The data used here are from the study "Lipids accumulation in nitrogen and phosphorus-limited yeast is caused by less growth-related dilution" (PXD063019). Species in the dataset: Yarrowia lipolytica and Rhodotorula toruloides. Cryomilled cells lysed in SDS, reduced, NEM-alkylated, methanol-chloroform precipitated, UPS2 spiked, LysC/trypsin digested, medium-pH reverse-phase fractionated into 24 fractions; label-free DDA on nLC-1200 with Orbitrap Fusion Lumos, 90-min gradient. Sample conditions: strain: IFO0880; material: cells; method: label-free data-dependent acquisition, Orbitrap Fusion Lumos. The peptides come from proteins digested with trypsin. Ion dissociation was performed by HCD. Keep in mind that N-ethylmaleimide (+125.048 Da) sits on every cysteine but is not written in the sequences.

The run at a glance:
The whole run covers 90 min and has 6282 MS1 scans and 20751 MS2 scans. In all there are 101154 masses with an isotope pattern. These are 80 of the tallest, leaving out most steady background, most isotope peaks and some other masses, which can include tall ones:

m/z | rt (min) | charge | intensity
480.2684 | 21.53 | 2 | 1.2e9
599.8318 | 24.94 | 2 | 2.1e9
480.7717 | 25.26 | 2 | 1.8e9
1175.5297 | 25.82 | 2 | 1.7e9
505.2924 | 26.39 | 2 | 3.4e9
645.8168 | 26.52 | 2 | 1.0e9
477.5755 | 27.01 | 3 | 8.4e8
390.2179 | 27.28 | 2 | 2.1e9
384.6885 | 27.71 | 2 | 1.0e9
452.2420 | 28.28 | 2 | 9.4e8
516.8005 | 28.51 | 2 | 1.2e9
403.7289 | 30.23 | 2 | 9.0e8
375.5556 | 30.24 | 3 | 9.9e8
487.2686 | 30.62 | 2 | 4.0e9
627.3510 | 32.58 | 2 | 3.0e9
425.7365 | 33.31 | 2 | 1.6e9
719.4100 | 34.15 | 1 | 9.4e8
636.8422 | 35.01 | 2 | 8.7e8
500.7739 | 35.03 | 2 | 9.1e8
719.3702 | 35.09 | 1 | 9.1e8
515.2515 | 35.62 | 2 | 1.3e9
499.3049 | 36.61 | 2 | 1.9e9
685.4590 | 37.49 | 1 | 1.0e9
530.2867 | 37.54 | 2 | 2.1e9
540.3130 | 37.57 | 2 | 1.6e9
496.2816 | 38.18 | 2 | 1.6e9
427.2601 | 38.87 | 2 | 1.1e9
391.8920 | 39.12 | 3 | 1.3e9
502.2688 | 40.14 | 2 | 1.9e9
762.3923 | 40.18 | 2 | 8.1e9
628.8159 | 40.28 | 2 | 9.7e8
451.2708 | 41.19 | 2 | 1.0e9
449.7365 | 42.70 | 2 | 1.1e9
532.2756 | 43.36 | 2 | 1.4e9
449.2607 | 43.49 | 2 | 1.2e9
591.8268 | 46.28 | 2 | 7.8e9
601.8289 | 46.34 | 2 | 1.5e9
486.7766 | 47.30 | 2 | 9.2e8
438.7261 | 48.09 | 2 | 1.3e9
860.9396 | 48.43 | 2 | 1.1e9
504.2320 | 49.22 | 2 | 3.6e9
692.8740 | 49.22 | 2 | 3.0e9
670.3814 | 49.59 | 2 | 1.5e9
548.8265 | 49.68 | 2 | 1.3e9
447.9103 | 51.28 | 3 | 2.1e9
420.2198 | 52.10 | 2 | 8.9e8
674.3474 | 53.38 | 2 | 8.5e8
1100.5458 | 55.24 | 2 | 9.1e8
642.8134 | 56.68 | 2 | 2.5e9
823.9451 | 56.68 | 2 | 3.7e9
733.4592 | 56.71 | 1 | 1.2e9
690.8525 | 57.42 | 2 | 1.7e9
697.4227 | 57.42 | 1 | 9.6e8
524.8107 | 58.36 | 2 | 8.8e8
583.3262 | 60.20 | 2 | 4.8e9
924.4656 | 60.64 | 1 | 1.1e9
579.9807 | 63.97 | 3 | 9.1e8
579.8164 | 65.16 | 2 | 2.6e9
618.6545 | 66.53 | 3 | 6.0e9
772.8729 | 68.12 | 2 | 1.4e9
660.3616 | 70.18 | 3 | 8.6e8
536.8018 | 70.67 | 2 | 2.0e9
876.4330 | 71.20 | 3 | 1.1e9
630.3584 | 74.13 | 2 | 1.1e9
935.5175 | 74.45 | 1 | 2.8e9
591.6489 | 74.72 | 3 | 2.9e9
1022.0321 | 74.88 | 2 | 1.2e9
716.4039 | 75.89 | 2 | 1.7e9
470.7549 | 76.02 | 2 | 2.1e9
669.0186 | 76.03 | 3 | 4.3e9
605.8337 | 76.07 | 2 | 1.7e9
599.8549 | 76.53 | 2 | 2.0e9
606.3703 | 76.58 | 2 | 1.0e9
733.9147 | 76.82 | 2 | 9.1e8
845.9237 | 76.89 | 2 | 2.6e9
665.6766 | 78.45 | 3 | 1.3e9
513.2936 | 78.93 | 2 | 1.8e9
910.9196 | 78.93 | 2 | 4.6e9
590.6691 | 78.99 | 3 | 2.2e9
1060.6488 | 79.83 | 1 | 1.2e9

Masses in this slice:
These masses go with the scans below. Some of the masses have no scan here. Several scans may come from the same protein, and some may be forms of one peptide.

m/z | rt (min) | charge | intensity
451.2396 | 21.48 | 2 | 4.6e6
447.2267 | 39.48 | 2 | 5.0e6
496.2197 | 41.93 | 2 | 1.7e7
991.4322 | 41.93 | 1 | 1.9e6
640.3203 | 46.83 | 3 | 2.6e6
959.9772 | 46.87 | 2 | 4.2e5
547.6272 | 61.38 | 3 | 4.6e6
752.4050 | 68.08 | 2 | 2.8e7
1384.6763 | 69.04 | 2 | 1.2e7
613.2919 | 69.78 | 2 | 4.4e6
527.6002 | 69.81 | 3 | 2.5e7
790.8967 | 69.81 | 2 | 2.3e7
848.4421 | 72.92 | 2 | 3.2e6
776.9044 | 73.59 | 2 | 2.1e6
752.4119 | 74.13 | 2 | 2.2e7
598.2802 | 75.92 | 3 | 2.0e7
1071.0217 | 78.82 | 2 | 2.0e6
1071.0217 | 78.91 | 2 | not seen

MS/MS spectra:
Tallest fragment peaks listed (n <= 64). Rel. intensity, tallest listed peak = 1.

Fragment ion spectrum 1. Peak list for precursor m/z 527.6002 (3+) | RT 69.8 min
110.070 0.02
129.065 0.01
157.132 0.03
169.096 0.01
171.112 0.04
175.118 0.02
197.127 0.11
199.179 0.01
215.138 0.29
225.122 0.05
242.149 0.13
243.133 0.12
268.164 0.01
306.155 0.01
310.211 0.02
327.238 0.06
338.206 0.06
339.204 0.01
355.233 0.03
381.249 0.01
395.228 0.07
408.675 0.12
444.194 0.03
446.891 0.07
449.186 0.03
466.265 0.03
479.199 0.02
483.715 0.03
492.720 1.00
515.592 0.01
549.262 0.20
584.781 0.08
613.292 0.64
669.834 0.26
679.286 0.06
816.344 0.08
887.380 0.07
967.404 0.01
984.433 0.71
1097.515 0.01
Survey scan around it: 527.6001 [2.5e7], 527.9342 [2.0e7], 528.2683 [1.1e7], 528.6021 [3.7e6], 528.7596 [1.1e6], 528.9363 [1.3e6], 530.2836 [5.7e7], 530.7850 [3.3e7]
Suggested sequence: ELLGAIPAHCFER - very strong, 99%
Peak annotations: 175.118 y1, 679.286 y4, 816.344 y5, 408.675 y5++, 887.380 y6, 444.194 y6++, 984.433 y7, 492.720 y7++, 1097.515 y8, 549.262 y8++, 584.781 y9++, 613.292 y10++, 669.834 y11++, 446.891 y11+++, 243.133 b2, 967.404 y7-NH3, 483.715 y7-H2O++, 225.122 b2-H2O, 338.206 b3-H2O, 395.228 b4-H2O, 466.265 b5-H2O, 215.138 a2, 129.065 GA internal, 169.096 PA internal, 171.112 LG internal, 242.149 LGA internal, 306.155 PAH internal, 339.204 GAIP internal, 355.233 LLGA internal, 110.070 immonium H

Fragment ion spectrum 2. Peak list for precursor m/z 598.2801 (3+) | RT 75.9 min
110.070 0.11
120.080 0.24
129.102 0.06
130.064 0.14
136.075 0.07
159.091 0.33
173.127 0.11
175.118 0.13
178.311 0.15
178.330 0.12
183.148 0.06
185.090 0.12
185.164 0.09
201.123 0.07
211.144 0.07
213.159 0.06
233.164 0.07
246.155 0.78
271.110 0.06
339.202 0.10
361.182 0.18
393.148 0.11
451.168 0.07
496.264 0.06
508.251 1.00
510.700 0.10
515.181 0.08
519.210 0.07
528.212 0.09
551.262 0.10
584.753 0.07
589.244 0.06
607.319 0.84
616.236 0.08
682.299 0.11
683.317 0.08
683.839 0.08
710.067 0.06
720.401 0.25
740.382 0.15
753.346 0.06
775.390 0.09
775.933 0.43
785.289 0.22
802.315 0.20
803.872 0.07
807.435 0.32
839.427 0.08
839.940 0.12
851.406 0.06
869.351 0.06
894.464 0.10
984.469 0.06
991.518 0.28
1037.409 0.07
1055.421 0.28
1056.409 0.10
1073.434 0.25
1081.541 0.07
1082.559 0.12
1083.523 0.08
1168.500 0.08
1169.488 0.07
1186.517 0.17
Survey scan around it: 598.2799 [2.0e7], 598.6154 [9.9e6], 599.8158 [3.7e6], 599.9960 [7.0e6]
Suggested sequence: WTN(deam)HFDPSSLVFDAR - strong, 95%
Peak annotations: 175.118 y1, 246.155 y2, 361.182 y3, 508.251 y4, 607.319 y5, 720.401 y6, 807.435 y7, 894.464 y8, 991.518 y9, 496.264 y9++, 753.346 y13++, 803.872 y14++, 802.315 b6, 1073.434 b9, 1186.517 b10, 785.289 b6-NH3, 393.148 b6-NH3++, 1055.421 b9-H2O, 1056.409 b9-NH3, 528.212 b9-H2O++, 1168.500 b10-H2O, 1169.488 b10-NH3, 584.753 b10-H2O++, 173.127 SL-CO internal, 185.090 PS internal, 185.164 LV-CO internal, 201.123 SL internal, 213.159 LV internal, 110.070 immonium H, 120.080 immonium F, 159.091 immonium W

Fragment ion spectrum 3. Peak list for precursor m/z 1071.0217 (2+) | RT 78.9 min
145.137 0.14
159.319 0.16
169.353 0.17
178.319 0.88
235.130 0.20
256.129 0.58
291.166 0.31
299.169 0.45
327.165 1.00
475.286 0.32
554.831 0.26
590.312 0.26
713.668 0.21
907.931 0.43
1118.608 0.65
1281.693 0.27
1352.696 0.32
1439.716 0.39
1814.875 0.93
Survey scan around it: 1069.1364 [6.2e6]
Suggested sequence: PSAAPDYSAYTQSVIDAIGSK - strong, 90%
Peak annotations: 291.166 y3, 475.286 y5, 590.312 y6, 1118.608 y11, 1352.696 y13, 1439.716 y14, 1814.875 y17, 907.931 y17++, 256.129 b3, 327.165 b4, 299.169 a4

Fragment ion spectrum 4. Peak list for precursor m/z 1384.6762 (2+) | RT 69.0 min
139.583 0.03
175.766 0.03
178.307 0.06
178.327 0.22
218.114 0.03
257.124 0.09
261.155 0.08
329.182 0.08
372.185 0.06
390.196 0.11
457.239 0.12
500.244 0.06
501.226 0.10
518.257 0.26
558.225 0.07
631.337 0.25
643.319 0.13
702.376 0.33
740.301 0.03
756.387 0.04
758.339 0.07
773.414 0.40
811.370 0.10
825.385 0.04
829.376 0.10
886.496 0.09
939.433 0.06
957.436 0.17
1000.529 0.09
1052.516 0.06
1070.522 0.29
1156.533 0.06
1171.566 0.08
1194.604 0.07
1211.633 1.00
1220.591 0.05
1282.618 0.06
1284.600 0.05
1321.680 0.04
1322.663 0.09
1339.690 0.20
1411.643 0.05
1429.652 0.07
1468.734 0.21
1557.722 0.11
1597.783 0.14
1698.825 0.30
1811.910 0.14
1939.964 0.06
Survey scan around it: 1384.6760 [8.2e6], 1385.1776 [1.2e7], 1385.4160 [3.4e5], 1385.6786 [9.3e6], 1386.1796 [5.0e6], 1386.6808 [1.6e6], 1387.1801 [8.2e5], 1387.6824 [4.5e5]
Suggested sequence: SIQQWDAQLTEEQPNNIAALQENK - very strong, 99%
Peak annotations: 261.155 y2, 390.196 y3, 518.257 y4, 631.337 y5, 702.376 y6, 773.414 y7, 886.496 y8, 1000.529 y9, 1211.633 y11, 1339.690 y12, 1468.734 y13, 1597.783 y14, 1698.825 y15, 1811.910 y16, 1939.964 y17, 1220.591 y21++, 1284.600 y22++, 329.182 b3, 457.239 b4, 643.319 b5, 758.339 b6, 829.376 b7, 957.436 b8, 1070.522 b9, 1171.566 b10, 1429.652 b12, 1557.722 b13, 372.185 y3-H2O, 500.244 y4-H2O, 501.226 y4-NH3, 756.387 y7-NH3, 1194.604 y11-NH3, 1321.680 y12-H2O, 1322.663 y12-NH3, 811.370 b7-H2O, 939.433 b8-H2O, 1052.516 b9-H2O, 1282.618 b11-H2O, 1411.643 b12-H2O, 257.124 QQ internal, 558.225 QQWD internal

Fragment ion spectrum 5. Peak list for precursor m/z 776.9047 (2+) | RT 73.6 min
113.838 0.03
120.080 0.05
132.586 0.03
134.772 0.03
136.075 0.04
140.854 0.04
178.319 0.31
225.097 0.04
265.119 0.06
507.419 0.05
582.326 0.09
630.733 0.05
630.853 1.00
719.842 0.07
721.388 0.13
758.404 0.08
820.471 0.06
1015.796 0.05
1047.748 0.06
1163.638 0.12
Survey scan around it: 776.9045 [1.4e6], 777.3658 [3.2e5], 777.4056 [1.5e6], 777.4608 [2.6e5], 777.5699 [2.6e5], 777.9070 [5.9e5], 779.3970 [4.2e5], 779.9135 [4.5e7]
Suggested sequence: EYPPFVVPNYSIK - strong, 90%
Peak annotations: 721.388 y6, 1163.638 y10, 582.326 y10++, 630.853 y11++, 265.119 a2, 120.080 immonium F, 136.075 immonium Y

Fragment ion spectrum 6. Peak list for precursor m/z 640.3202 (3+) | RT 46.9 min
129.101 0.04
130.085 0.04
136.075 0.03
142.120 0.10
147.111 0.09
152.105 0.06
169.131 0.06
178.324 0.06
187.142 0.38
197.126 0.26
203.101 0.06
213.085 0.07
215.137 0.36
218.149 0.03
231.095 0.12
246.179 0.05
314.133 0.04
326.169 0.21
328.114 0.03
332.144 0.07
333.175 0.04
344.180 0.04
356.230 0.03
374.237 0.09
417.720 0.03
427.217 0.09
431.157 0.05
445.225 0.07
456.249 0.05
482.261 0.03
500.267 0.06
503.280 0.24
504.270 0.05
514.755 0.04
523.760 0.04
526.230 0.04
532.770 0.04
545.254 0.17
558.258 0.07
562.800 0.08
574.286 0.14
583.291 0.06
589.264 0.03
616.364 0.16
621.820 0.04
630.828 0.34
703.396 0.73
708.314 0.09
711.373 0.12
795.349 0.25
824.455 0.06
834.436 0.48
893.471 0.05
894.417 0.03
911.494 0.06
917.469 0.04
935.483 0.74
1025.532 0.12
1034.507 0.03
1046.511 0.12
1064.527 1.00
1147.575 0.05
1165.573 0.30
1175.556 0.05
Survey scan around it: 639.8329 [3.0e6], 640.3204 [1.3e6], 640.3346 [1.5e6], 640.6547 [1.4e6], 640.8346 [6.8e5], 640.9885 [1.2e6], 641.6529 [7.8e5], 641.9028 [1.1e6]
Suggested sequence: AARPISDLSNVSYPDN(deam)AK - very strong, 98%
Peak annotations: 147.111 y1, 218.149 y2, 333.175 y3, 545.254 y5, 708.314 y6, 795.349 y7, 894.417 y8, 711.373 b7, 824.455 b8, 911.494 b9, 456.249 b9++, 1025.532 b10, 562.800 b11++, 129.101 y1-H2O, 130.085 y1-NH3, 504.270 b10-H2O++, 136.075 immonium Y

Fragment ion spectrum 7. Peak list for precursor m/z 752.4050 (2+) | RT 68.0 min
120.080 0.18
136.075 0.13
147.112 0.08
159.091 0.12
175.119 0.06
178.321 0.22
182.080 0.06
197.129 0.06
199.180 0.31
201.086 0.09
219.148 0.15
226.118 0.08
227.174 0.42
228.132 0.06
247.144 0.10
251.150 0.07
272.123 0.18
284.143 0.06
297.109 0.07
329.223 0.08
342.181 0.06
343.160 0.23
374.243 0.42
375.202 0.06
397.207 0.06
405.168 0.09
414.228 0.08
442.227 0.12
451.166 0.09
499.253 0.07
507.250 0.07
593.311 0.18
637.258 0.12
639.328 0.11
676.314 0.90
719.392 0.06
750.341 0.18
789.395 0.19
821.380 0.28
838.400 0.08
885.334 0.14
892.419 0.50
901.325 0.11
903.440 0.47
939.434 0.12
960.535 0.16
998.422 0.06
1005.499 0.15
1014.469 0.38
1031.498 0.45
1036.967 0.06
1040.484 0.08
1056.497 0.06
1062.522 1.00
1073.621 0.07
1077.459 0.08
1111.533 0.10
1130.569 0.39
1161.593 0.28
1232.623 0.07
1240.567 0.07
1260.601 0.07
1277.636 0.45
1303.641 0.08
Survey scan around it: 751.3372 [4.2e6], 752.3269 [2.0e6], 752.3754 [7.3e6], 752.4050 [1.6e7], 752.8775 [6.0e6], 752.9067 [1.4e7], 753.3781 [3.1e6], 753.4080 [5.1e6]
Suggested sequence: ILFVQNLPDDTTK - very strong, 99%
Peak annotations: 147.112 y1, 676.314 y6, 789.395 y7, 903.440 y8, 1031.498 y9, 1130.569 y10, 1277.636 y11, 639.328 y11++, 227.174 b2, 374.243 b3, 1014.469 y9-NH3, 507.250 y9-H2O++, 1260.601 y11-NH3, 199.180 a2, 219.148 FV-CO internal, 228.132 VQ internal, 247.144 FV internal, 375.202 FVQ internal, 120.080 immonium F
Likely interfering peptide: AEAAVGIAALSEMDR, 2+, precursor 752.38. Ions: 175.119 y1, 201.086 b2, 272.123 b3, 343.160 b4, 442.227 b5, 499.253 b6, 637.258 y5, 750.341 y6, 821.380 y7, 892.419 y8, 1005.499 y9, 1062.522 y10, 1161.593 y11, 1232.623 y12

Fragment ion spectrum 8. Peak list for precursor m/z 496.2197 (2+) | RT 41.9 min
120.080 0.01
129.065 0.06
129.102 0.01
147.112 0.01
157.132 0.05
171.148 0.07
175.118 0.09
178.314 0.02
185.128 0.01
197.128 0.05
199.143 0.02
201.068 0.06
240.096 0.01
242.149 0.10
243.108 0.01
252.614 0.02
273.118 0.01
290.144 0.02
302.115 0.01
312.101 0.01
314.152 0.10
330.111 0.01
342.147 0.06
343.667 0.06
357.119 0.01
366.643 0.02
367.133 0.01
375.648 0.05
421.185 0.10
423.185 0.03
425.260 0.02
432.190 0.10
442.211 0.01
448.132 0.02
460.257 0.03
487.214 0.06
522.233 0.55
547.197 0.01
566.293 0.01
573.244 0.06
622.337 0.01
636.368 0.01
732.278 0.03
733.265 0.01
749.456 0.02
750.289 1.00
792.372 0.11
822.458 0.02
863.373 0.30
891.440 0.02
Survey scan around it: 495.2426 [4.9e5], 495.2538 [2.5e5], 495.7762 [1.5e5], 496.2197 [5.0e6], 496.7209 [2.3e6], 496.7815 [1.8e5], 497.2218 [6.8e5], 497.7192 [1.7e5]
Suggested sequence: GALCTMDR - very strong, 99%
Peak annotations: 175.118 y1, 290.144 y2, 421.185 y3, 522.233 y4, 750.289 y5, 375.648 y5++, 863.373 y6, 432.190 y6++, 129.065 b2, 242.149 b3, 273.118 y2-NH3, 252.614 y4-H2O++, 732.278 y5-H2O, 733.265 y5-NH3, 366.643 y5-H2O++, 367.133 y5-NH3++, 423.185 y6-H2O++, 487.214 prec-H2O++, 157.132 AL-CO internal, 185.128 AL internal, 302.115 CT-CO internal, 312.101 CT-H2O internal, 314.152 LC-CO internal, 330.111 CT internal, 342.147 LC internal

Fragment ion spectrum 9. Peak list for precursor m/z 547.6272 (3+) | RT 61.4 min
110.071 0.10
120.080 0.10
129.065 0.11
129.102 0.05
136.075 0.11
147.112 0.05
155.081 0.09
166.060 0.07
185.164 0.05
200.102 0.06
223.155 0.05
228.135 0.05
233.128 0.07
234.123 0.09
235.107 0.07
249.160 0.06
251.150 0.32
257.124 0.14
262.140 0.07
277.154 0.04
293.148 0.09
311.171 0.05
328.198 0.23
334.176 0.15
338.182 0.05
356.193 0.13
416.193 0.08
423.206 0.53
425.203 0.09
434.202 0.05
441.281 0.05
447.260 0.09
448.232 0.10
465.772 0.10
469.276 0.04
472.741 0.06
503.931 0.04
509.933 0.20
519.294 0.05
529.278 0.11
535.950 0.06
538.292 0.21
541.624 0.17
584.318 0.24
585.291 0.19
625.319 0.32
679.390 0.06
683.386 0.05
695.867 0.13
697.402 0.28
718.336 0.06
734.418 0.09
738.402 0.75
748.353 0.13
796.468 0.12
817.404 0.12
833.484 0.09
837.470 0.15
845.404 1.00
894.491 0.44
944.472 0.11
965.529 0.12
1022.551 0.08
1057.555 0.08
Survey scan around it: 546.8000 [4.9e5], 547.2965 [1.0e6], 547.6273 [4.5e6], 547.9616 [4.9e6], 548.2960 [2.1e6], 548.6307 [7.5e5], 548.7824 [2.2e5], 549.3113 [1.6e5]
Suggested sequence: LHSFVLVPYHSWR - very strong, 99%
Peak annotations: 448.232 y3, 585.291 y4, 293.148 y4++, 748.353 y5, 845.404 y6, 423.206 y6++, 944.472 y7, 472.741 y7++, 1057.555 y8, 529.278 y8++, 695.867 y11++, 509.933 y12+++, 251.150 b2, 338.182 b3, 584.318 b5, 697.402 b6, 796.468 b7, 447.260 b8++, 234.123 b4-H2O++, 679.390 b6-H2O, 223.155 a2, 541.624 prec-H2O+++, 235.107 SF internal, 334.176 SFV internal, 110.071 immonium H, 120.080 immonium F, 136.075 immonium Y

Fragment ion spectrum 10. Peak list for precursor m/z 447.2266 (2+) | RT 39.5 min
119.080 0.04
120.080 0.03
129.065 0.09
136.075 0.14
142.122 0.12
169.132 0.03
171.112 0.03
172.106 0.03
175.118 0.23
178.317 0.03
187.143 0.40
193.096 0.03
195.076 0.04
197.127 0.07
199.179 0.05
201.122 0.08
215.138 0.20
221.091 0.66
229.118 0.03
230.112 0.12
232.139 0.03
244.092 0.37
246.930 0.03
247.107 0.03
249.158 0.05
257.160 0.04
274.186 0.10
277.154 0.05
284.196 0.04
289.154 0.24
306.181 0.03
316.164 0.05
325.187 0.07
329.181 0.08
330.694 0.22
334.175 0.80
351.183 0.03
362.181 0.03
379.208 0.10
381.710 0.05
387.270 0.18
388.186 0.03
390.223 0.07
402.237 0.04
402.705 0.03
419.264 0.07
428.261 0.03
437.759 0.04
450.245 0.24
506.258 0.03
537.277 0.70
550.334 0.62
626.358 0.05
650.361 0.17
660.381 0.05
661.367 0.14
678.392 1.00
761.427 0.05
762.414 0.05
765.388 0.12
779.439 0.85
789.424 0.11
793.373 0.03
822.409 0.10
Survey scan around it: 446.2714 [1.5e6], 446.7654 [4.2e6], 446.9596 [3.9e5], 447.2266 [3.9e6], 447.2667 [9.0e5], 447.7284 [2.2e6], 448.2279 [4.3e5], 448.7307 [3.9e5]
Suggested sequence: AGDLSAFGR - very strong, 99%
Peak annotations: 175.118 y1, 232.139 y2, 379.208 y3, 450.245 y4, 537.277 y5, 650.361 y6, 765.388 y7, 822.409 y8, 129.065 b2, 244.092 b3, 362.181 y3-NH3, 402.705 y8-H2O++, 120.080 immonium F

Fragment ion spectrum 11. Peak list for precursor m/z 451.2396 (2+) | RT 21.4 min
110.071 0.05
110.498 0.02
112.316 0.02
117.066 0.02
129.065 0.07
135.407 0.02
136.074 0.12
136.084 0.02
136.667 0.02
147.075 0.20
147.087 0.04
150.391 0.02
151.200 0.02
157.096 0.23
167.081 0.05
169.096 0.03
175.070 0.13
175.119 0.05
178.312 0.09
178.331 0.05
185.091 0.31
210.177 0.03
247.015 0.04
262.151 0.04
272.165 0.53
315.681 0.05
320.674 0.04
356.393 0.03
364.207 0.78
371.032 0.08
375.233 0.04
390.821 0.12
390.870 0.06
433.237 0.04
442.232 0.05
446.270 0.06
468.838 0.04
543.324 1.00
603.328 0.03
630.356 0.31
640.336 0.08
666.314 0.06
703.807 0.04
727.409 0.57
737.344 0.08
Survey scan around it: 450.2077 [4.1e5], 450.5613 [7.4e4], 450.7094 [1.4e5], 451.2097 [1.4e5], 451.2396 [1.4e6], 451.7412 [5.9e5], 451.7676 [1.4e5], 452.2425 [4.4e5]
Suggested sequence: SSPSPALSR - very strong, 99%
Peak annotations: 175.119 y1, 262.151 y2, 375.233 y3, 446.270 y4, 543.324 y5, 272.165 y5++, 630.356 y6, 315.681 y6++, 727.409 y7, 364.207 y7++, 175.070 b2, 640.336 b7, 147.075 a2, 442.232 prec-H2O++, 157.096 SP-CO internal, 167.081 SP-H2O internal, 169.096 PA internal, 185.091 SP internal

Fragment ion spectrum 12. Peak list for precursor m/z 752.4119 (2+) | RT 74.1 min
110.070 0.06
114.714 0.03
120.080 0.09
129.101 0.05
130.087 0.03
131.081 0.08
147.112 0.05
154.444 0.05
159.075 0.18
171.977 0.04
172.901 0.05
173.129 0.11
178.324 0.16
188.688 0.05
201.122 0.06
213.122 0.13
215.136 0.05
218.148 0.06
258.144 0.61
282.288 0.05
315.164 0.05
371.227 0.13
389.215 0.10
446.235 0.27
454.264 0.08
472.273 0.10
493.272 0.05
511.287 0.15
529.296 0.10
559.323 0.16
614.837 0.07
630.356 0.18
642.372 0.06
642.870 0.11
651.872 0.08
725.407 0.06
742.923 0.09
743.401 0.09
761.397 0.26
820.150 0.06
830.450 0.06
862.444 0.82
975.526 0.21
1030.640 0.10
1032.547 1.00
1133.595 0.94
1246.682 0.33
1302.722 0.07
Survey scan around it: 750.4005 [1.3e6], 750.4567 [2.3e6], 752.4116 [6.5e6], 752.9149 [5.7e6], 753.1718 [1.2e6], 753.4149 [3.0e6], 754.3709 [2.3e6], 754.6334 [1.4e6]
Suggested sequence: SAVLTGITMALGGNAK - very strong, 99%
Peak annotations: 147.112 y1, 218.148 y2, 389.215 y4, 446.235 y5, 559.323 y6, 630.356 y7, 761.397 y8, 862.444 y9, 975.526 y10, 1032.547 y11, 1133.595 y12, 1246.682 y13, 159.075 b2, 258.144 b3, 371.227 b4, 472.273 b5, 529.296 b6, 642.372 b7, 129.101 y1-H2O, 130.087 y1-NH3, 201.122 y2-NH3, 315.164 y3-NH3, 614.837 y13-H2O++, 454.264 b5-H2O, 511.287 b6-H2O, 725.407 b8-H2O, 131.081 a2, 743.401 prec-H2O++, 215.136 LT internal

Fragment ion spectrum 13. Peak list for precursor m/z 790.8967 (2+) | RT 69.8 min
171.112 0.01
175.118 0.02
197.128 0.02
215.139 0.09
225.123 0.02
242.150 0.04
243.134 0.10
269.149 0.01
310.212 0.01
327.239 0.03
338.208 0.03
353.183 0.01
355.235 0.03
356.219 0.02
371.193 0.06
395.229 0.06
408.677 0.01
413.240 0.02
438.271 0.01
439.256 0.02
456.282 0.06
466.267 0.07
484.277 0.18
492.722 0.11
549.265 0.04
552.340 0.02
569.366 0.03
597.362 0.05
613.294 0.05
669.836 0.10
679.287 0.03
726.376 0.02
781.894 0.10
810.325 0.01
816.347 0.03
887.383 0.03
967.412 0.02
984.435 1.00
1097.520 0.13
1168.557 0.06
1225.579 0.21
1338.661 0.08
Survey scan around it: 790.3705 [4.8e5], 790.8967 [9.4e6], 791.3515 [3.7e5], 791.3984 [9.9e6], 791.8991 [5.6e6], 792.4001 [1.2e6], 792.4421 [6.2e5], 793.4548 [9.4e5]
Same neutral mass as scan 1, at another charge and at about the same time. The peaks in common include that scan's y5, y6, y7, y7++, y8, y8++, y10++ and y11++.
Suggested sequence: ELLGAIPAHCFER - very strong, 99%
Peak annotations: 175.118 y1, 679.287 y4, 816.347 y5, 887.383 y6, 984.435 y7, 492.722 y7++, 1097.520 y8, 549.265 y8++, 1168.557 y9, 1225.579 y10, 613.294 y10++, 1338.661 y11, 669.836 y11++, 726.376 y12++, 243.134 b2, 356.219 b3, 413.240 b4, 484.277 b5, 597.362 b6, 967.412 y7-NH3, 225.123 b2-H2O, 338.208 b3-H2O, 395.229 b4-H2O, 466.267 b5-H2O, 215.139 a2, 456.282 a5, 569.366 a6, 781.894 prec-H2O++, 171.112 LG internal, 242.150 LGA internal, 355.235 LLGA internal, 810.325 PAHCFE internal

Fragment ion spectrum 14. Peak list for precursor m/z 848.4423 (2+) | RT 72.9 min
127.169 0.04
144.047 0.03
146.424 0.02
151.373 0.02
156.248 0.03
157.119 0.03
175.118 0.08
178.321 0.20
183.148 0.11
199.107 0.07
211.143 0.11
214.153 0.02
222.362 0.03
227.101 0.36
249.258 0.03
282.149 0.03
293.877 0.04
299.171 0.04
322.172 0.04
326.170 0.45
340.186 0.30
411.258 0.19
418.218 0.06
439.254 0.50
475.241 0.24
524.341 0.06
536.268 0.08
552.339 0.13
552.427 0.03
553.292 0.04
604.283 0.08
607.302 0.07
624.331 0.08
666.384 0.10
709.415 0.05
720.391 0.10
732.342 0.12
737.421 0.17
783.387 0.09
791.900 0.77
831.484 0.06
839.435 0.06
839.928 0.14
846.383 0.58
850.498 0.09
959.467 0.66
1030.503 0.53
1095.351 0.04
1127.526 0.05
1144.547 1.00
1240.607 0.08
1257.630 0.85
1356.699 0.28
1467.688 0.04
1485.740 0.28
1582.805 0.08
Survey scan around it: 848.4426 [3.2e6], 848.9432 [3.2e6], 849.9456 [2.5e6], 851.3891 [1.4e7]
Suggested sequence: IPEVLNAINQEGGWR - very strong, 99%
Peak annotations: 175.118 y1, 418.218 y3, 475.241 y4, 604.283 y5, 732.342 y6, 846.383 y7, 959.467 y8, 1030.503 y9, 1144.547 y10, 1257.630 y11, 1356.699 y12, 1485.740 y13, 1582.805 y14, 791.900 y14++, 211.143 b2, 340.186 b3, 439.254 b4, 552.339 b5, 666.384 b6, 737.421 b7, 850.498 b8, 1127.526 y10-NH3, 1240.607 y11-NH3, 783.387 y14-NH3++, 322.172 b3-H2O, 720.391 b7-NH3, 183.148 a2, 411.258 a4, 524.341 a5, 839.435 prec-H2O++, 839.928 prec-NH3++, 199.107 PE-CO internal, 227.101 PE internal, 299.171 LNA internal, 326.170 PEV internal, 553.292 PEVLN internal, 624.331 PEVLNA internal

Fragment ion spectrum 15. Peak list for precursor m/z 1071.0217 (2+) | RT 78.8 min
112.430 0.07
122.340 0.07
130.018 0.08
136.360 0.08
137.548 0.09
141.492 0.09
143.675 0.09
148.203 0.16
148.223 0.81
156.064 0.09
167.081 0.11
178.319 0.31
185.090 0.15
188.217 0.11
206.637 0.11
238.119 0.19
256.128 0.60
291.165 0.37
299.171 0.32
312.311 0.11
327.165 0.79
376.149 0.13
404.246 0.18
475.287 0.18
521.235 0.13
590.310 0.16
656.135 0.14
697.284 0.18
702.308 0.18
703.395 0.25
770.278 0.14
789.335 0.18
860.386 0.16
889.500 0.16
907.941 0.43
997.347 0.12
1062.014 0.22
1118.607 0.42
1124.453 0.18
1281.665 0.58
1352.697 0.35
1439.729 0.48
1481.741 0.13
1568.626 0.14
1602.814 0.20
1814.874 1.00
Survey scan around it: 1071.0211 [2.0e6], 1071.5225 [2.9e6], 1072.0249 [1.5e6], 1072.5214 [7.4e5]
The same precursor as scan 3 and at about the same time. The peaks in common include that scan's y3, y5, y6, y11, y13, y14, y17 and y17++.
Suggested sequence: PSAAPDYSAYTQSVIDAIGSK - very strong, 99%
Peak annotations: 291.165 y3, 404.246 y4, 475.287 y5, 590.310 y6, 703.395 y7, 889.500 y9, 1118.607 y11, 1281.665 y12, 1352.697 y13, 1439.729 y14, 1602.814 y15, 1814.874 y17, 907.941 y17++, 185.090 b2, 256.128 b3, 327.165 b4, 702.308 b7, 789.335 b8, 860.386 b9, 167.081 b2-H2O, 238.119 b3-H2O, 521.235 b6-H2O, 299.171 a4, 1062.014 prec-H2O++, 376.149 PDY internal, 697.284 PDYSAY internal

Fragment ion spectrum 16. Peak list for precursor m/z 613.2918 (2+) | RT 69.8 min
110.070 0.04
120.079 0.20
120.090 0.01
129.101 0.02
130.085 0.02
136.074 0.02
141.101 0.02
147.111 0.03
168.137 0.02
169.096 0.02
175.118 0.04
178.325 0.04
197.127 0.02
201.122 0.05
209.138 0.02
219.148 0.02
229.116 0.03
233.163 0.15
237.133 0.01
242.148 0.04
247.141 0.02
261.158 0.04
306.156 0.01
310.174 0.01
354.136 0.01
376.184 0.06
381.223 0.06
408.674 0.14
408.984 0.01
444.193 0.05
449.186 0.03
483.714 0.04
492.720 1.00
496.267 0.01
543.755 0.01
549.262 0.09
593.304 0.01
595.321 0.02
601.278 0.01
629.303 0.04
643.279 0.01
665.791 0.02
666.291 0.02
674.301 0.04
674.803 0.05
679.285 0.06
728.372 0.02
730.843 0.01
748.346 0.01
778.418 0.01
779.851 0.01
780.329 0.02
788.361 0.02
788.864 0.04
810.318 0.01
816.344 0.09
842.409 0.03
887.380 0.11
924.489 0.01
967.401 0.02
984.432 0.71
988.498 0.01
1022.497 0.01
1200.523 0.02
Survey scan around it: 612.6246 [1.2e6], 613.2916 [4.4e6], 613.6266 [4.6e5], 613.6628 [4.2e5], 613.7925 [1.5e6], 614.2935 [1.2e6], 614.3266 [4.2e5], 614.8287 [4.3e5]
Compared with scan 1, this peptide measures about 355.21 Da lighter. Shared peaks include scan 1's y4, y5, y5++, y6, y6++, y7, y7++ and y8++.
Suggested sequence: GAIPAHCFER - very strong, 99%
Peak annotations: 175.118 y1, 679.285 y4, 816.344 y5, 408.674 y5++, 887.380 y6, 444.193 y6++, 984.432 y7, 492.720 y7++, 549.262 y8++, 242.148 b3, 967.401 y7-NH3, 483.714 y7-H2O++, 141.101 PA-CO internal, 169.096 PA internal, 306.156 PAH internal, 810.318 PAHCFE internal, 110.070 immonium H, 120.079 immonium F

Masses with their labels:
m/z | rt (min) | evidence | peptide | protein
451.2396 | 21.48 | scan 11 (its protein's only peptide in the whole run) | SSPSPALSR | Transmembrane protein 188 (A0A0K3CNU9) (rests on one peptide)
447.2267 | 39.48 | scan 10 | AGDLSAFGR | BY PROTMAP: gi|472587272|gb|EMS24771.1| translation initiation factor eIF-4F [Rhodosporidium toruloides NP11] gi|647401199|emb|CDR47281.1| RHTO0S14e01486g1_1 [Rhodosporidium toruloides] (A0A0K3CEB0)
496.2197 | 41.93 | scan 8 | GALCTMDR | BY PROTMAP: gi|472580437|gb|EMS18237.1| delta-12 fatty acid desaturase [Rhodosporidium toruloides NP11] gi|647395144|emb|CDR36347.1| RHTO0S02e00760g1_1 [Rhodosporidium toruloides] (A0A0K3CBP2)
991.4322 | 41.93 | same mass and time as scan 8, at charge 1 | GALCTMDR | BY PROTMAP: gi|472580437|gb|EMS18237.1| delta-12 fatty acid desaturase [Rhodosporidium toruloides NP11] gi|647395144|emb|CDR36347.1| RHTO0S02e00760g1_1 [Rhodosporidium toruloides] (A0A0K3CBP2)
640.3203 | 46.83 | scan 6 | AARPISDLSNVSYPDN(deam)AK | BY PROTMAP: gi|472587272|gb|EMS24771.1| translation initiation factor eIF-4F [Rhodosporidium toruloides NP11] gi|647401199|emb|CDR47281.1| RHTO0S14e01486g1_1 [Rhodosporidium toruloides] (A0A0K3CEB0)
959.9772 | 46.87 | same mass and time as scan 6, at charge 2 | AARPISDLSNVSYPDN(deam)AK | BY PROTMAP: gi|472587272|gb|EMS24771.1| translation initiation factor eIF-4F [Rhodosporidium toruloides NP11] gi|647401199|emb|CDR47281.1| RHTO0S14e01486g1_1 [Rhodosporidium toruloides] (A0A0K3CEB0)
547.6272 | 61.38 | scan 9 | LHSFVLVPYHSWR | BY PROTMAP: gi|472580437|gb|EMS18237.1| delta-12 fatty acid desaturase [Rhodosporidium toruloides NP11] gi|647395144|emb|CDR36347.1| RHTO0S02e00760g1_1 [Rhodosporidium toruloides] (A0A0K3CBP2)
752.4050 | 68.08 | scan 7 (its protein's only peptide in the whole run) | ILFVQNLPDDTTK | RHTO0S08e05204g1_1 (A0A061B7A1) (rests on one peptide)
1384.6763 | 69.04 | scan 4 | SIQQWDAQLTEEQPNNIAALQENK | P-loop containing nucleoside triphosphate hydrolase protein (A0A2T0AAQ8)
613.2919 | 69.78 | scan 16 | GAIPAHCFER | BY PROTMAP: gi|472580437|gb|EMS18237.1| delta-12 fatty acid desaturase [Rhodosporidium toruloides NP11] gi|647395144|emb|CDR36347.1| RHTO0S02e00760g1_1 [Rhodosporidium toruloides] (A0A0K3CBP2)
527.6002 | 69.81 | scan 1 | ELLGAIPAHCFER | BY PROTMAP: gi|472580437|gb|EMS18237.1| delta-12 fatty acid desaturase [Rhodosporidium toruloides NP11] gi|647395144|emb|CDR36347.1| RHTO0S02e00760g1_1 [Rhodosporidium toruloides] (A0A0K3CBP2)
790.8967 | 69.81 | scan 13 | ELLGAIPAHCFER | BY PROTMAP: gi|472580437|gb|EMS18237.1| delta-12 fatty acid desaturase [Rhodosporidium toruloides NP11] gi|647395144|emb|CDR36347.1| RHTO0S02e00760g1_1 [Rhodosporidium toruloides] (A0A0K3CBP2)
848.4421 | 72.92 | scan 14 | IPEVLNAINQEGGWR | P-loop containing nucleoside triphosphate hydrolase protein (A0A2T0AAQ8)
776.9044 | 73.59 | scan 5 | EYPPFVVPNYSIK | BY PROTMAP: gi|472580437|gb|EMS18237.1| delta-12 fatty acid desaturase [Rhodosporidium toruloides NP11] gi|647395144|emb|CDR36347.1| RHTO0S02e00760g1_1 [Rhodosporidium toruloides] (A0A0K3CBP2)
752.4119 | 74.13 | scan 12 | SAVLTGITMALGGNAK | P-loop containing nucleoside triphosphate hydrolase protein (A0A2T0AAQ8)
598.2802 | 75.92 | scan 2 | WTN(deam)HFDPSSLVFDAR | BY PROTMAP: gi|472580437|gb|EMS18237.1| delta-12 fatty acid desaturase [Rhodosporidium toruloides NP11] gi|647395144|emb|CDR36347.1| RHTO0S02e00760g1_1 [Rhodosporidium toruloides] (A0A0K3CBP2)
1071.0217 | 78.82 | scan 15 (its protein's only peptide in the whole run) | PSAAPDYSAYTQSVIDAIGSK | BY PROTMAP: gi|472583494|gb|EMS21127.1| catechol 1,2-dioxygenase [Rhodosporidium toruloides NP11] gi|647396857|emb|CDR39482.1| RHTO0S04e05622g1_1 [Rhodosporidium toruloides] (A0A0K3C7F1) (rests on one peptide)
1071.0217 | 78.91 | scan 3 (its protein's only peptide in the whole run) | PSAAPDYSAYTQSVIDAIGSK | BY PROTMAP: gi|472583494|gb|EMS21127.1| catechol 1,2-dioxygenase [Rhodosporidium toruloides NP11] gi|647396857|emb|CDR39482.1| RHTO0S04e05622g1_1 [Rhodosporidium toruloides] (A0A0K3C7F1) (rests on one peptide)

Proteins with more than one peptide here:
- Scans 1, 2, 5, 8, 9, 13 and 16: 6 peptides of BY PROTMAP: gi|472580437|gb|EMS18237.1| delta-12 fatty acid desaturase [Rhodosporidium toruloides NP11] gi|647395144|emb|CDR36347.1| RHTO0S02e00760g1_1 [Rhodosporidium toruloides] (FGENESH: predicted gene_1.422, A0A0K3CBP2). These scans cover residues 44-69, 160-172, 256-270 and 342-349 of its 451 residues.
- Scans 4, 12 and 14: 3 peptides of P-loop containing nucleoside triphosphate hydrolase protein (AAT19DRAFT_14112, A0A2T0AAQ8). These scans cover residues 134-149, 535-549 and 770-793 of its 1135 residues.
- Scans 6 and 10: 2 peptides of BY PROTMAP: gi|472587272|gb|EMS24771.1| translation initiation factor eIF-4F [Rhodosporidium toruloides NP11] gi|647401199|emb|CDR47281.1| RHTO0S14e01486g1_1 [Rhodosporidium toruloides] (FGENESH: predicted gene_2.561, A0A0K3CEB0). These scans cover residues 911-928 and 1488-1496 of its 1744 residues.